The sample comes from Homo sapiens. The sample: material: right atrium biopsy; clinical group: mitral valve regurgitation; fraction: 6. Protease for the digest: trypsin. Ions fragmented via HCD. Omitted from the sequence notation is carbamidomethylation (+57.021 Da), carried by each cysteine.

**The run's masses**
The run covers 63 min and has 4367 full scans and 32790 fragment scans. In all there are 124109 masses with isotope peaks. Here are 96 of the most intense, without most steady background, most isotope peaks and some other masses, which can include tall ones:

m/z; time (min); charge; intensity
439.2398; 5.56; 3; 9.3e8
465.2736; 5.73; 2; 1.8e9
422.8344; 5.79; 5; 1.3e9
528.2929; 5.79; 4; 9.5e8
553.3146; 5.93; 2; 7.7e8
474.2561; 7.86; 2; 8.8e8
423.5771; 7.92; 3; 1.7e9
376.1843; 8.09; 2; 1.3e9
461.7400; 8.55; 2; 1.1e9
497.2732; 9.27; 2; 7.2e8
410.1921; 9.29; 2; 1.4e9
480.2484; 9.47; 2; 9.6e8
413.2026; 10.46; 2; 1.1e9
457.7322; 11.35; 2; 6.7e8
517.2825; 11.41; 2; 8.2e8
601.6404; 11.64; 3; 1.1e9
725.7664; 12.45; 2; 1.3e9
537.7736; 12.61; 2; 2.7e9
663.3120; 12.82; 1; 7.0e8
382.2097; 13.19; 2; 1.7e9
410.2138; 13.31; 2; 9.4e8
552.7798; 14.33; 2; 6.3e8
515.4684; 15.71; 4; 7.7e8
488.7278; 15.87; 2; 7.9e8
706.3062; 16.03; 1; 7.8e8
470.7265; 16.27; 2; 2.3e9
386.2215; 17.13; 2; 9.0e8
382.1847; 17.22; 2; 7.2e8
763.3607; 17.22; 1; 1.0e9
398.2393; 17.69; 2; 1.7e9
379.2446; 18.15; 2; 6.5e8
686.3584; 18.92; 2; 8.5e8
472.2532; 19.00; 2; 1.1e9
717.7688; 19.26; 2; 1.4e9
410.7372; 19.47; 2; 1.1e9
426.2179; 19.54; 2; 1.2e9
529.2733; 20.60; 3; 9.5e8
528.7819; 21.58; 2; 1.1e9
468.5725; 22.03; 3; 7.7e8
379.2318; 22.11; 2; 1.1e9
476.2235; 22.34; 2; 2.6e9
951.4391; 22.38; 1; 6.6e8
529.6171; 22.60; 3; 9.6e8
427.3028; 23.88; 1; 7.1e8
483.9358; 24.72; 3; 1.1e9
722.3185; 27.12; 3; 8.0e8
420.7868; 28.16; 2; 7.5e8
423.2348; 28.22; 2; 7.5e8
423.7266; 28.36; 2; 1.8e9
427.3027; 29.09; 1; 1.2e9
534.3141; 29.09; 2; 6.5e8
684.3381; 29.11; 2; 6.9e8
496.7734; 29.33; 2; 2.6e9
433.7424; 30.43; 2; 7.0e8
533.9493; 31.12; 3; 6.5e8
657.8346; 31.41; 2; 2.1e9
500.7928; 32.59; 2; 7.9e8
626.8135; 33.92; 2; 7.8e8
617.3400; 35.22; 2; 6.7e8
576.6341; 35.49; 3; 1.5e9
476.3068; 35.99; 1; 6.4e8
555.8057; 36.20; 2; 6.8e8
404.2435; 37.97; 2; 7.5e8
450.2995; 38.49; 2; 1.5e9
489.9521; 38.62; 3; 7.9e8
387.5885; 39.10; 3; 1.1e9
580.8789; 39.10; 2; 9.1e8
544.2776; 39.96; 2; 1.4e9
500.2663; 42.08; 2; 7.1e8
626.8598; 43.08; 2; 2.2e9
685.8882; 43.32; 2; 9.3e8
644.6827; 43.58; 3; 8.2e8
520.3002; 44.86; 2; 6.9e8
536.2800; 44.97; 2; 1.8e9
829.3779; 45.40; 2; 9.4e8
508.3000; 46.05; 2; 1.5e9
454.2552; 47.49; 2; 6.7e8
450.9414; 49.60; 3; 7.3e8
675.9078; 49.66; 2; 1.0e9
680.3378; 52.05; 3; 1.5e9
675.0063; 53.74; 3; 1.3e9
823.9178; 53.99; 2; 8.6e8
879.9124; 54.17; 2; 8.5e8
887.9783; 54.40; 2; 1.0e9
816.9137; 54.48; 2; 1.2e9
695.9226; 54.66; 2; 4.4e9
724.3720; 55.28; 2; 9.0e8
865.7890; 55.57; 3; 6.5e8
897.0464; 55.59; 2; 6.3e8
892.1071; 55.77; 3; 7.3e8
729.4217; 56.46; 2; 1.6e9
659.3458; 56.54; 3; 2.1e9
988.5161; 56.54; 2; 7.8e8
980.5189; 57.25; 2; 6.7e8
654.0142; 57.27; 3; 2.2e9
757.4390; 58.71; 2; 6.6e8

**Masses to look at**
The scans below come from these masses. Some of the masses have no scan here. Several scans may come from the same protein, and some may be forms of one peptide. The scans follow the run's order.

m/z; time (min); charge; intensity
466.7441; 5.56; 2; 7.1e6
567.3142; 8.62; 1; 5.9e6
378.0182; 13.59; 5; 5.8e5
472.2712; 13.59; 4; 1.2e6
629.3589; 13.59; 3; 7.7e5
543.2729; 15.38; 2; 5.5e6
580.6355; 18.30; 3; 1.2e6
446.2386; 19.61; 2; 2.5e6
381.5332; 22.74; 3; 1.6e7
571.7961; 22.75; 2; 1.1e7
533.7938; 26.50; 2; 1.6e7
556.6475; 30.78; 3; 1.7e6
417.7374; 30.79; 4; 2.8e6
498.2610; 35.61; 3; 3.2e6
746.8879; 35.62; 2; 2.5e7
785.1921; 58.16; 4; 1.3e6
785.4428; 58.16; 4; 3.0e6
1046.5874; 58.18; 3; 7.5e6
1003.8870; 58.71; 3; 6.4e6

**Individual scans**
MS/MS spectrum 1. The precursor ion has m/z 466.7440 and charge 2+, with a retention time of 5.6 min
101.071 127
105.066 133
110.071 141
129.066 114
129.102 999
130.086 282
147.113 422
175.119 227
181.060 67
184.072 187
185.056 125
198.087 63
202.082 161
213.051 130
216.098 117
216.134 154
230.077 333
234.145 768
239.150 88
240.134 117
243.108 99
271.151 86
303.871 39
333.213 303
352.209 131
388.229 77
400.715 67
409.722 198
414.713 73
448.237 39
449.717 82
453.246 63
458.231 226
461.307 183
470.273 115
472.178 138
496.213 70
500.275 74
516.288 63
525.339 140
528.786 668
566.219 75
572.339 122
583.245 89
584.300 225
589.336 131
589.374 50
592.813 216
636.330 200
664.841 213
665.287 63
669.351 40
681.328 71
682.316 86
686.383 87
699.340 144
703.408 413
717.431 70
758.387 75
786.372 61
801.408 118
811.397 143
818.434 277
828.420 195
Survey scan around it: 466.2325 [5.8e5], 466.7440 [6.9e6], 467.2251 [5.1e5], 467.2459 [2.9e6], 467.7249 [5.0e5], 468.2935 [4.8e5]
Marked peaks: y1+ (147.113), y2+ (234.145), y3+ (333.213), y4+ (461.307), y6+ (703.408), y6++ (352.209), y7+ (818.434), y7++ (409.722), b2+ (230.077), b4+ (472.178), b6+ (699.340), b7+ (786.372), y1-H2O+ (129.102), y1-NH3+ (130.086), y2-H2O+ (216.134), y5-NH3+ (572.339), y6-NH3+ (686.383), y7-NH3+ (801.408), y7-H2O++ (400.715), b2-NH3+ (213.051), b5-NH3+ (583.245), b6-H2O+ (681.328), b6-NH3+ (682.316), a2+ (202.082), p-NH3++ (458.231), NQ internal (243.108), NQKV internal (470.273), Imm-Q (101.071)
Top hit: NDNQKVSK (prob. 0.99)

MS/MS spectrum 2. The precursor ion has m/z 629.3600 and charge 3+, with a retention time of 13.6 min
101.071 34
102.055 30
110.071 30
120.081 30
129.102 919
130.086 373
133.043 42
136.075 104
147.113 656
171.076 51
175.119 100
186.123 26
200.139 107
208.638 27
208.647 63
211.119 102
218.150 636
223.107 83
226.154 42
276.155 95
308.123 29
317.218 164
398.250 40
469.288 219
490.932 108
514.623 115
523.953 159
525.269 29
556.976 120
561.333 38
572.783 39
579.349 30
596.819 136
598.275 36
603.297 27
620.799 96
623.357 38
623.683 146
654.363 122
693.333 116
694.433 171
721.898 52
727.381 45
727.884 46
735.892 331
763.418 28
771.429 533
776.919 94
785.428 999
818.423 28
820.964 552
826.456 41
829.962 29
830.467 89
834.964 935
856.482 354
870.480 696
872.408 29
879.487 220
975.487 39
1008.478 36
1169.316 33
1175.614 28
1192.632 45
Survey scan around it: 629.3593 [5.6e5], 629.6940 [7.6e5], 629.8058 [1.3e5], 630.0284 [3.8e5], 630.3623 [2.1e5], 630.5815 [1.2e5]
Marked peaks: y1+ (147.113), y2+ (218.150), y3+ (317.218), y4++ (208.647), y5+ (579.349), y11+ (1192.632), y11++ (596.819), y16++ (829.962), b4+ (398.250), b5+ (469.288), b7+ (694.433), b11++ (561.333), b13++ (654.363), b14++ (735.892), b15++ (785.428), b16++ (834.964), b17++ (870.480), y1-H2O+ (129.102), y1-NH3+ (130.086), y2-H2O+ (200.139), y11-NH3+ (1175.614), y16-H2O++ (820.964), b2-NH3+ (211.119), b14-NH3++ (727.381), b15-NH3++ (776.919), b16-NH3++ (826.456), p-H2O+++ (623.357), p-NH3+++ (623.683), PK internal (226.154), Imm-E (102.055), Imm-Y (136.075), b14-NH3++ isotope (727.884)
Top hit: ARAVAPKPSSRGEYVVAK (prob. 0.99)

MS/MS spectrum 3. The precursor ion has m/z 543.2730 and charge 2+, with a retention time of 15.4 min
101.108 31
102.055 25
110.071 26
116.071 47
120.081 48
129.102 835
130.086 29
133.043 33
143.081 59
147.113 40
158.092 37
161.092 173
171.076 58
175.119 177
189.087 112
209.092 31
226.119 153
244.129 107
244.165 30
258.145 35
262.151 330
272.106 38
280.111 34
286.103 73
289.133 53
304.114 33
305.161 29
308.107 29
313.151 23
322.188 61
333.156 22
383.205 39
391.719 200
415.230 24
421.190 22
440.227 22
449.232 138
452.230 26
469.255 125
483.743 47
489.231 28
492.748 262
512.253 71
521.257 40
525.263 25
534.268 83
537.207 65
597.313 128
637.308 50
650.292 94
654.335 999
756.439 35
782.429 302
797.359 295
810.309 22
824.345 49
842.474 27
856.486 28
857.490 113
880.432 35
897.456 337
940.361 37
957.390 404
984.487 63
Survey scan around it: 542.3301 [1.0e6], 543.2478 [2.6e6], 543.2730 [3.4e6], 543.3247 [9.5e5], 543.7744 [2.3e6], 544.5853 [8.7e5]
Marked peaks: y1+ (175.119), y2+ (322.188), y3+ (469.255), y4+ (597.313), y5+ (654.335), y6+ (782.429), y6++ (391.719), y7+ (897.456), y7++ (449.232), y8+ (984.487), y8++ (492.748), b2+ (189.087), b3+ (304.114), b5+ (489.231), y1-NH3+ (158.092), y2-NH3+ (305.161), y3-NH3+ (452.230), y5-NH3+ (637.308), y6-NH3++ (383.205), y7-NH3+ (880.432), y7-H2O++ (440.227), y8-H2O++ (483.743), b2-H2O+ (171.076), b3-H2O+ (286.103), a2+ (161.092), p-H2O++ (534.268), DK internal (244.129), GQF internal (333.156), Imm-K (101.108), Imm-F (120.081)
Top hit: TSDKGQFFR (prob. 0.99)

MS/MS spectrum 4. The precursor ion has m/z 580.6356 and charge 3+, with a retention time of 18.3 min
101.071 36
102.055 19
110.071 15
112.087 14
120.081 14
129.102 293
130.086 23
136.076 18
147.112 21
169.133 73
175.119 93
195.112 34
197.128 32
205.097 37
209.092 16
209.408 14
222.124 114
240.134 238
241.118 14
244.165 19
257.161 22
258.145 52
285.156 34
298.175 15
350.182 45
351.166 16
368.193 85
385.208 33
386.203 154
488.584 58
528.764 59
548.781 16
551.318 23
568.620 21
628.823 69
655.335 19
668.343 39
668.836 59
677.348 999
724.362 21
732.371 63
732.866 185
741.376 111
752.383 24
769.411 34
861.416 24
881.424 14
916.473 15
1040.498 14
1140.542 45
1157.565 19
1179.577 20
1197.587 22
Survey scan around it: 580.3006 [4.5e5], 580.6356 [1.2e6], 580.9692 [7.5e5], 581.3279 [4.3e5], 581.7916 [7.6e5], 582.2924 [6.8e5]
Marked peaks: y1+ (175.119), y6+ (769.411), y6++ (385.208), y9++ (528.764), y10+ (1157.565), y11++ (628.823), y12++ (677.348), y13++ (741.376), b2+ (258.145), b3+ (386.203), y6-NH3+ (752.383), y7-NH3+ (881.424), y10-NH3+ (1140.542), y12-H2O++ (668.343), y12-NH3++ (668.836), y13-H2O++ (732.371), y13-NH3++ (732.866), b2-H2O+ (240.134), b2-NH3+ (241.118), b3-H2O+ (368.193), a1+ (102.055), PV-CO internal (169.133), PV internal (197.128), KQ internal (257.161), PVT internal (298.175), Imm-Q (101.071), Imm-R-NH3 (112.087), Imm-F (120.081), Imm-Y (136.076)
Top hit: EKQPVTGTEGAFYRR picked at isotope +1 (prob. 0.99)

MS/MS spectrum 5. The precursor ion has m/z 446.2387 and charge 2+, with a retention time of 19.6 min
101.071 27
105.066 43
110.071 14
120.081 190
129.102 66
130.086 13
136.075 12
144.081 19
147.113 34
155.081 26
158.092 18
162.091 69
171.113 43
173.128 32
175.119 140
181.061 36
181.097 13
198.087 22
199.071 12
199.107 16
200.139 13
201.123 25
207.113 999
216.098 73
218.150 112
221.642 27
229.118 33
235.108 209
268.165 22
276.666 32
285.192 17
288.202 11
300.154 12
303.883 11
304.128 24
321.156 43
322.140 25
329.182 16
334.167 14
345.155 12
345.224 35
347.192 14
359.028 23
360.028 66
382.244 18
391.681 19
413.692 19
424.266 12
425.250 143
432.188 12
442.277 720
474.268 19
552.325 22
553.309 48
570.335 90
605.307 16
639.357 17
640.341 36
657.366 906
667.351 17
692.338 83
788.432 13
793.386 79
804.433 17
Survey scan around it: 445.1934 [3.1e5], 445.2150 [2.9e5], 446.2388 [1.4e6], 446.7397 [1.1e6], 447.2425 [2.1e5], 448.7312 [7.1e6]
Marked peaks: y1+ (175.119), y2+ (288.202), y3+ (345.224), y4+ (442.277), y4++ (221.642), y5+ (570.335), y6+ (657.366), y7+ (804.433), b2+ (235.108), b3+ (322.140), y1-NH3+ (158.092), y4-H2O+ (424.266), y4-NH3+ (425.250), y5-NH3+ (553.309), y6-H2O+ (639.357), y6-NH3+ (640.341), b3-H2O+ (304.128), b4-H2O+ (432.188), a2+ (207.113), PG internal (155.081), GL internal (171.113), SQ-H2O internal (198.087), SQ internal (216.098), PGL internal (268.165), Imm-Q (101.071), Imm-F (120.081)
Top hit: SFSQPGLR (prob. 0.99)

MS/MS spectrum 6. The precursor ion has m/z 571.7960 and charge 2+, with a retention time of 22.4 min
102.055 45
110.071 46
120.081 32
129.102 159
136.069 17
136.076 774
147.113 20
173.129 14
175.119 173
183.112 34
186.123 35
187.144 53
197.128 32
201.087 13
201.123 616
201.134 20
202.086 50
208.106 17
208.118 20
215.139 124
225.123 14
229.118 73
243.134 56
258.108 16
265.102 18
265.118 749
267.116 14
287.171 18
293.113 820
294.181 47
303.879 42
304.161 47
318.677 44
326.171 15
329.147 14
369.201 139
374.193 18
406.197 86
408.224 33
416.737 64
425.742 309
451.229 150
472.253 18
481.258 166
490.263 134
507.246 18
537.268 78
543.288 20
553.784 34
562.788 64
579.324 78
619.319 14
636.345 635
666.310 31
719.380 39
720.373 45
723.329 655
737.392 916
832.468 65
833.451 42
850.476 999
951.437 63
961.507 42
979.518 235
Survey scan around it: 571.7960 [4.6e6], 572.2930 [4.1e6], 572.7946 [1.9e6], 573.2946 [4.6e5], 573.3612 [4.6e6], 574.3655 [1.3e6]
Marked peaks: y1+ (175.119), y2+ (304.161), y3+ (451.229), y4+ (579.324), y5+ (636.345), y5++ (318.677), y6+ (737.392), y6++ (369.201), y7+ (850.476), y7++ (425.742), y8+ (979.518), y8++ (490.263), b2+ (293.113), b3+ (406.197), b4+ (507.246), y5-NH3+ (619.319), y6-H2O+ (719.380), y6-NH3+ (720.373), y7-H2O+ (832.468), y7-NH3+ (833.451), y7-H2O++ (416.737), y8-H2O+ (961.507), y8-H2O++ (481.258), b8-NH3+ (951.437), a2+ (265.118), p-H2O++ (562.788), GK internal (186.123), LT-CO internal (187.144), LT-H2O internal (197.128), LT internal (215.139), EL-H2O internal (225.123), EL internal (243.134), TGK internal (287.171), Imm-E (102.055), Imm-F (120.081), Imm-Y (136.076)
Top hit: YELTGKFER (prob. 0.99)

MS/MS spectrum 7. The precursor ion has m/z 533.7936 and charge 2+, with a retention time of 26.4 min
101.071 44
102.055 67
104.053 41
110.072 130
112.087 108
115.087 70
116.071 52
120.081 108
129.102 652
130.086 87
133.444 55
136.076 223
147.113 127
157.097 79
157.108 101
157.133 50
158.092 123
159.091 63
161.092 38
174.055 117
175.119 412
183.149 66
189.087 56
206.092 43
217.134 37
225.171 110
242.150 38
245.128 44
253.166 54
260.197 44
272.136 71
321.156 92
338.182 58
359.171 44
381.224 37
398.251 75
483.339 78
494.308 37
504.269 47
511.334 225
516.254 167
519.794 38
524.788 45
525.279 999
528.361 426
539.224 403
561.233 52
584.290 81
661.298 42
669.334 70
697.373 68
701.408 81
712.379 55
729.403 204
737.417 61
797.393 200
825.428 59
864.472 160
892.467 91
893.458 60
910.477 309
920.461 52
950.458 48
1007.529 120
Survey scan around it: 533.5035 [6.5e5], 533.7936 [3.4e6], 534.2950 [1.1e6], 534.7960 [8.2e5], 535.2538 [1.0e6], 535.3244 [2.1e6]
Marked peaks: y1+ (175.119), y2+ (338.182), y4+ (669.334), y5+ (797.393), y6+ (910.477), b3+ (398.251), b4+ (511.334), b5+ (729.403), b6+ (892.467), y1-H2O+ (157.108), y1-NH3+ (158.092), y2-NH3+ (321.156), y3-NH3+ (539.224), y6-NH3+ (893.458), b2-NH3+ (253.166), b3-NH3+ (381.224), b4-NH3+ (494.308), b5-NH3+ (712.379), a4+ (483.339), a5+ (701.408), a6+ (864.472), p-H2O++ (524.788), p-NH3++ (525.279), LQ internal (242.150), Imm-Q (101.071), Imm-R-NH3 (112.087), Imm-Y (136.076), Imm-W (159.091)
Top hit: RLQIW(diox)YR (prob. 0.90)

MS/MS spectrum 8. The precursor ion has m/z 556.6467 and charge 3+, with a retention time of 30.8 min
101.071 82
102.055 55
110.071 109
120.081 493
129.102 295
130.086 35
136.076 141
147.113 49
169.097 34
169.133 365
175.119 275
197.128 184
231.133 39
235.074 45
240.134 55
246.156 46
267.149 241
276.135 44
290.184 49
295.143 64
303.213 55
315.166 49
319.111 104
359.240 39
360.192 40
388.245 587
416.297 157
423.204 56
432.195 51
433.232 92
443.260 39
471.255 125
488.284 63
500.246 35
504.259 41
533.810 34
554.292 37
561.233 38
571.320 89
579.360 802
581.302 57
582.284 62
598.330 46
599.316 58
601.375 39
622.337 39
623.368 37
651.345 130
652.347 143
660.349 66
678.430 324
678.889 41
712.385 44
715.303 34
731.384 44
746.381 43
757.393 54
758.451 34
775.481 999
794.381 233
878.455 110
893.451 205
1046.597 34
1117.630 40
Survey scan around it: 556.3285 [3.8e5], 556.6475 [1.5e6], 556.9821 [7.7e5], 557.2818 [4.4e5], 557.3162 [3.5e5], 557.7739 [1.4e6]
Marked peaks: y1+ (175.119), y2+ (303.213), y3+ (416.297), y4+ (579.360), y4++ (290.184), y5+ (678.430), y6+ (775.481), y6++ (388.245), y9+ (1046.597), y10+ (1117.630), y11++ (623.368), b2+ (295.143), b3+ (423.204), b5+ (622.337), b7+ (794.381), b8+ (893.451), y6-NH3+ (758.451), y12-NH3++ (678.889), a2+ (267.149), VP-CO internal (169.133), VP internal (197.128), FQ internal (276.135), KAD internal (315.166), PVY internal (360.192), Imm-Q (101.071), Imm-F (120.081), Imm-Y (136.076)
Top hit: FFQKADGVPVYLKR (prob. 0.99)

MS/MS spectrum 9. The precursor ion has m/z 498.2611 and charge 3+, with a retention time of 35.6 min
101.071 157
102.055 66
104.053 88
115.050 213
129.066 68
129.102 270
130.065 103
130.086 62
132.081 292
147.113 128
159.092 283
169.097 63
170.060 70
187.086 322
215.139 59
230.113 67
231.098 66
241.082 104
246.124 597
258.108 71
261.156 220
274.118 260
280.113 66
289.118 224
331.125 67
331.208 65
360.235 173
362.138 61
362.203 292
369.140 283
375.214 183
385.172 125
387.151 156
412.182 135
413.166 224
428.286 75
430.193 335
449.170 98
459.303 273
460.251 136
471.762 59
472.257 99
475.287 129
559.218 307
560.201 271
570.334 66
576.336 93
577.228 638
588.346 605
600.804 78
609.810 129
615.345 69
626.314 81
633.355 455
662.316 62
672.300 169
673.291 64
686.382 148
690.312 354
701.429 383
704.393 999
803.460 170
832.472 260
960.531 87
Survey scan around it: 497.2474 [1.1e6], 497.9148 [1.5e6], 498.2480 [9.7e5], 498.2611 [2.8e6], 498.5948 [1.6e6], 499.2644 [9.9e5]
Marked peaks: y1+ (147.113), y2+ (261.156), y3+ (362.203), y4+ (475.287), y5+ (576.336), y6+ (633.355), y7+ (704.393), y8+ (803.460), b3+ (331.125), b4+ (430.193), b5+ (577.228), b6+ (690.312), y1-H2O+ (129.102), y1-NH3+ (130.086), y6-H2O+ (615.345), y7-H2O+ (686.382), b4-H2O+ (412.182), b4-NH3+ (413.166), b5-H2O+ (559.218), b5-NH3+ (560.201), b6-CH4SO+ (626.314), b6-H2O+ (672.300), b6-NH3+ (673.291), a1+ (101.071), a6+ (662.316), AG internal (129.066), TL internal (215.139), AGT internal (230.113), DVM(ox) internal (362.138), SDVM(ox) internal (449.170), Imm-M (104.053)
Top hit: QSDVM(ox)IVAGTLTNK (prob. 0.99)
Likely co-fragmented peptide: SWEEQMIEVGRK/3 at m/z 497.91, with b2+ (274.118), y3+ (360.235), y4+ (459.303), y5+ (588.346), y6+ (701.429), y7+ (832.472), y8+ (960.531)

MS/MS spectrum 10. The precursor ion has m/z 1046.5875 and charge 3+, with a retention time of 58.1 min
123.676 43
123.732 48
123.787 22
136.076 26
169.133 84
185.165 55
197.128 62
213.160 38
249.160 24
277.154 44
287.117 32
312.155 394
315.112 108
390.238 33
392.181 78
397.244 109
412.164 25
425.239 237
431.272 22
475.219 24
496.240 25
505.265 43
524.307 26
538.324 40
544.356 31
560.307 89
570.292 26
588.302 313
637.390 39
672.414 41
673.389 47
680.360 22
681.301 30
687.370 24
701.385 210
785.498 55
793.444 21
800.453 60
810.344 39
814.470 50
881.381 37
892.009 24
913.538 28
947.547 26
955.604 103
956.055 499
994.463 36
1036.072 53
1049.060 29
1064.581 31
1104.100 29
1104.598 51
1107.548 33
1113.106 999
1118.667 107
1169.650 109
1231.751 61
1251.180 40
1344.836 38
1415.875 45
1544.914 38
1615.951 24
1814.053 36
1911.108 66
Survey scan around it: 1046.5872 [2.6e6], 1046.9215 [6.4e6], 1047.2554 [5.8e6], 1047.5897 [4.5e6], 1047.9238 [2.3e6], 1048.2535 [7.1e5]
Marked peaks: y3+ (431.272), y4+ (544.356), y5+ (672.414), y6+ (785.498), y8+ (955.604), y9+ (1118.667), y10+ (1231.751), y11+ (1344.836), y12+ (1415.875), y13+ (1544.914), y14+ (1615.951), y16+ (1814.053), y17+ (1911.108), y17++ (956.055), y18++ (1036.072), y19++ (1064.581), y20++ (1113.106), y21++ (1169.650), y22++ (1251.180), b2+ (213.160), b5+ (524.307), b6+ (637.390), b7+ (800.453), b8+ (913.538), y17-NH3++ (947.547), y20-H2O++ (1104.100), y20-NH3++ (1104.598), a2+ (185.165), VP-CO internal (169.133), VP internal (197.128), IY-CO internal (249.160), IY internal (277.154), PVD internal (312.155), PGC internal (315.112), IYI internal (390.238), DIY internal (392.181), PGCP internal (412.164), PVDI internal (425.239), PPTAE internal (496.240), DIYI internal (505.265), PVDIY internal (588.302), PVDIYI internal (701.385), Imm-Y (136.076)
Top hit: IVPVDIYIPGCPPTAEALLYGILQLQRK (prob. 0.98)

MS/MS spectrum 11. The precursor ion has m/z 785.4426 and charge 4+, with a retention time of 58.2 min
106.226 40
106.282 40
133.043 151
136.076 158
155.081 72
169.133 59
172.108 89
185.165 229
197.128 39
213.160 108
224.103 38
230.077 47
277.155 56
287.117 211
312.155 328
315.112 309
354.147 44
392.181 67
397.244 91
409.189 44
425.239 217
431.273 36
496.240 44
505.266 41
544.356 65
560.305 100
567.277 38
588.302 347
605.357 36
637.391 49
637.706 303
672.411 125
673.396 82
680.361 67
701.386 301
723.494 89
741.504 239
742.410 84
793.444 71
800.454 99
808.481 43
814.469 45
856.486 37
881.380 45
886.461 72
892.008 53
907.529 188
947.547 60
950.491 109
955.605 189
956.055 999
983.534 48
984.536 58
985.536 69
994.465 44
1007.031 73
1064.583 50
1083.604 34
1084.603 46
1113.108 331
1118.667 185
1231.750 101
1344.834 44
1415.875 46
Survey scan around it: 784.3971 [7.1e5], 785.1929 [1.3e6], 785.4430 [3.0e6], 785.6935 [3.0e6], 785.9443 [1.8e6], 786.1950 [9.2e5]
Marked peaks: y3+ (431.273), y4+ (544.356), y5+ (672.411), y8+ (955.605), y9+ (1118.667), y10+ (1231.750), y11+ (1344.834), y12+ (1415.875), y14++ (808.481), y16++ (907.529), y16+++ (605.357), y17++ (956.055), y17+++ (637.706), y19++ (1064.583), y20++ (1113.108), y20+++ (742.410), b2+ (213.160), b6+ (637.391), b7+ (800.454), y17-NH3++ (947.547), a2+ (185.165), PG internal (155.081), VP-CO internal (169.133), VP internal (197.128), IY internal (277.155), PVD internal (312.155), PGC internal (315.112), DIY internal (392.181), PVDI internal (425.239), PPTAE internal (496.240), DIYI internal (505.266), PPTAEA internal (567.277), PVDIY internal (588.302), PVDIYI internal (701.386), Imm-C(cam) (133.043), Imm-Y (136.076)
Top hit: IVPVDIYIPGCPPTAEALLYGILQLQRK picked at isotope +1 (prob. 0.99)

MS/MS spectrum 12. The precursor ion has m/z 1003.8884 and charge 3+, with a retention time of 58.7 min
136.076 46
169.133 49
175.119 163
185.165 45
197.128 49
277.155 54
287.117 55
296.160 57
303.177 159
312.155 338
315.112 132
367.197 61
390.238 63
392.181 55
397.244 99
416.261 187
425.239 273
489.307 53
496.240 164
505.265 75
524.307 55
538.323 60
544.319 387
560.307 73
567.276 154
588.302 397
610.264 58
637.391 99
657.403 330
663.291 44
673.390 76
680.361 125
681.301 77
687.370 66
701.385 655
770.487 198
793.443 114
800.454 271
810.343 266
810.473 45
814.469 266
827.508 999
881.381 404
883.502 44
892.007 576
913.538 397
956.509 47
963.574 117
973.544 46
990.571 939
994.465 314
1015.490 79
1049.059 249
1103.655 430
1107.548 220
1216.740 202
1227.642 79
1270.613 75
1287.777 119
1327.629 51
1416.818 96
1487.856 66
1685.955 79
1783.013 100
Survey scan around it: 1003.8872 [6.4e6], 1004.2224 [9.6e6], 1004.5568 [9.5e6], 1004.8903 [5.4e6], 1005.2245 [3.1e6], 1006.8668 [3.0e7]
Against scan 10, the neutral mass is about 128.10 Da lighter. Shared peaks include that scan's b5+, b6+, b7+ and b8+. Moved by the same mass: scan 10's y3+ to 303.177 (y2+ here), y4+ to 416.261 (y3+ here), y5+ to 544.319 (y4+ here), y6+ to 657.403 (y5+ here), y8+ to 827.508 (y7+ here).
Marked peaks: y1+ (175.119), y2+ (303.177), y3+ (416.261), y4+ (544.319), y5+ (657.403), y6+ (770.487), y7+ (827.508), y8+ (990.571), y9+ (1103.655), y10+ (1216.740), y11+ (1287.777), y12+ (1416.818), y13+ (1487.856), y15+ (1685.955), y16+ (1783.013), y16++ (892.007), y19++ (1049.059), b5+ (524.307), b6+ (637.391), b7+ (800.454), b8+ (913.538), b11+ (1227.642), y8-NH3+ (973.544), y16-NH3++ (883.502), a2+ (185.165), VP-CO internal (169.133), VP internal (197.128), IY internal (277.155), PPT internal (296.160), PVD internal (312.155), PGC internal (315.112), PPTA internal (367.197), IYI internal (390.238), DIY internal (392.181), PVDI internal (425.239), PPTAE internal (496.240), DIYI internal (505.265), PPTAEA internal (567.276), PVDIY internal (588.302), PGCPPT internal (610.264), PVDIYI internal (701.385), Imm-Y (136.076)
Top hit: IVPVDIYIPGCPPTAEALLYGILQLQR (prob. 0.99)

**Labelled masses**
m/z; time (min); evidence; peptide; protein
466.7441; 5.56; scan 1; NDNQKVSK; TNNT2
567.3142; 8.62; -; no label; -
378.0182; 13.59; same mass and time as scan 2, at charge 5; ARAVAPKPSSRGEYVVAK; NDUFS7
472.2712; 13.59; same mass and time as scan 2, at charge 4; ARAVAPKPSSRGEYVVAK; NDUFS7
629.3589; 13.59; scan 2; ARAVAPKPSSRGEYVVAK; NDUFS7
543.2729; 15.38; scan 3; TSDKGQFFR; CDH5
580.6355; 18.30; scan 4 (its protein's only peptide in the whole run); EKQPVTGTEGAFYRR picked at isotope +1; LMCD1 (rests on one peptide)
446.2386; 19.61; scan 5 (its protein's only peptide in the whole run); SFSQPGLR; TBC1D1 (rests on one peptide)
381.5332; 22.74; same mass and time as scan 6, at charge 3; YELTGKFER; ANXA6
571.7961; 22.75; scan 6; YELTGKFER; ANXA6
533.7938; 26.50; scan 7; RLQIW(diox)YR; NDUFS7
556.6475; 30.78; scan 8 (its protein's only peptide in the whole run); FFQKADGVPVYLKR; COX7A2L (rests on one peptide)
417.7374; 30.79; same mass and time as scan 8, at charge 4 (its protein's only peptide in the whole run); FFQKADGVPVYLKR; COX7A2L (rests on one peptide)
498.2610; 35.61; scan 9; QSDVM(ox)IVAGTLTNK; NDUFS7
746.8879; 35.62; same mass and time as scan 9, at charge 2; QSDVM(ox)IVAGTLTNK; NDUFS7
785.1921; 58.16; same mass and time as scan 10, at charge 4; IVPVDIYIPGCPPTAEALLYGILQLQRK; NDUFS7
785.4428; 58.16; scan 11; IVPVDIYIPGCPPTAEALLYGILQLQRK picked at isotope +1; NDUFS7
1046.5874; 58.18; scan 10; IVPVDIYIPGCPPTAEALLYGILQLQRK; NDUFS7
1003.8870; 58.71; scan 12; IVPVDIYIPGCPPTAEALLYGILQLQR; NDUFS7

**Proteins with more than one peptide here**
- Scans 2, 7, 9, 10, 11 and 12: 5 peptides of NADH dehydrogenase [ubiquinone] iron-sulfur protein 7, mitochondrial (NDUFS7, O75251). These scans cover residues 49-66, 116-129, 173-200 and 206-212 of its 213 residues.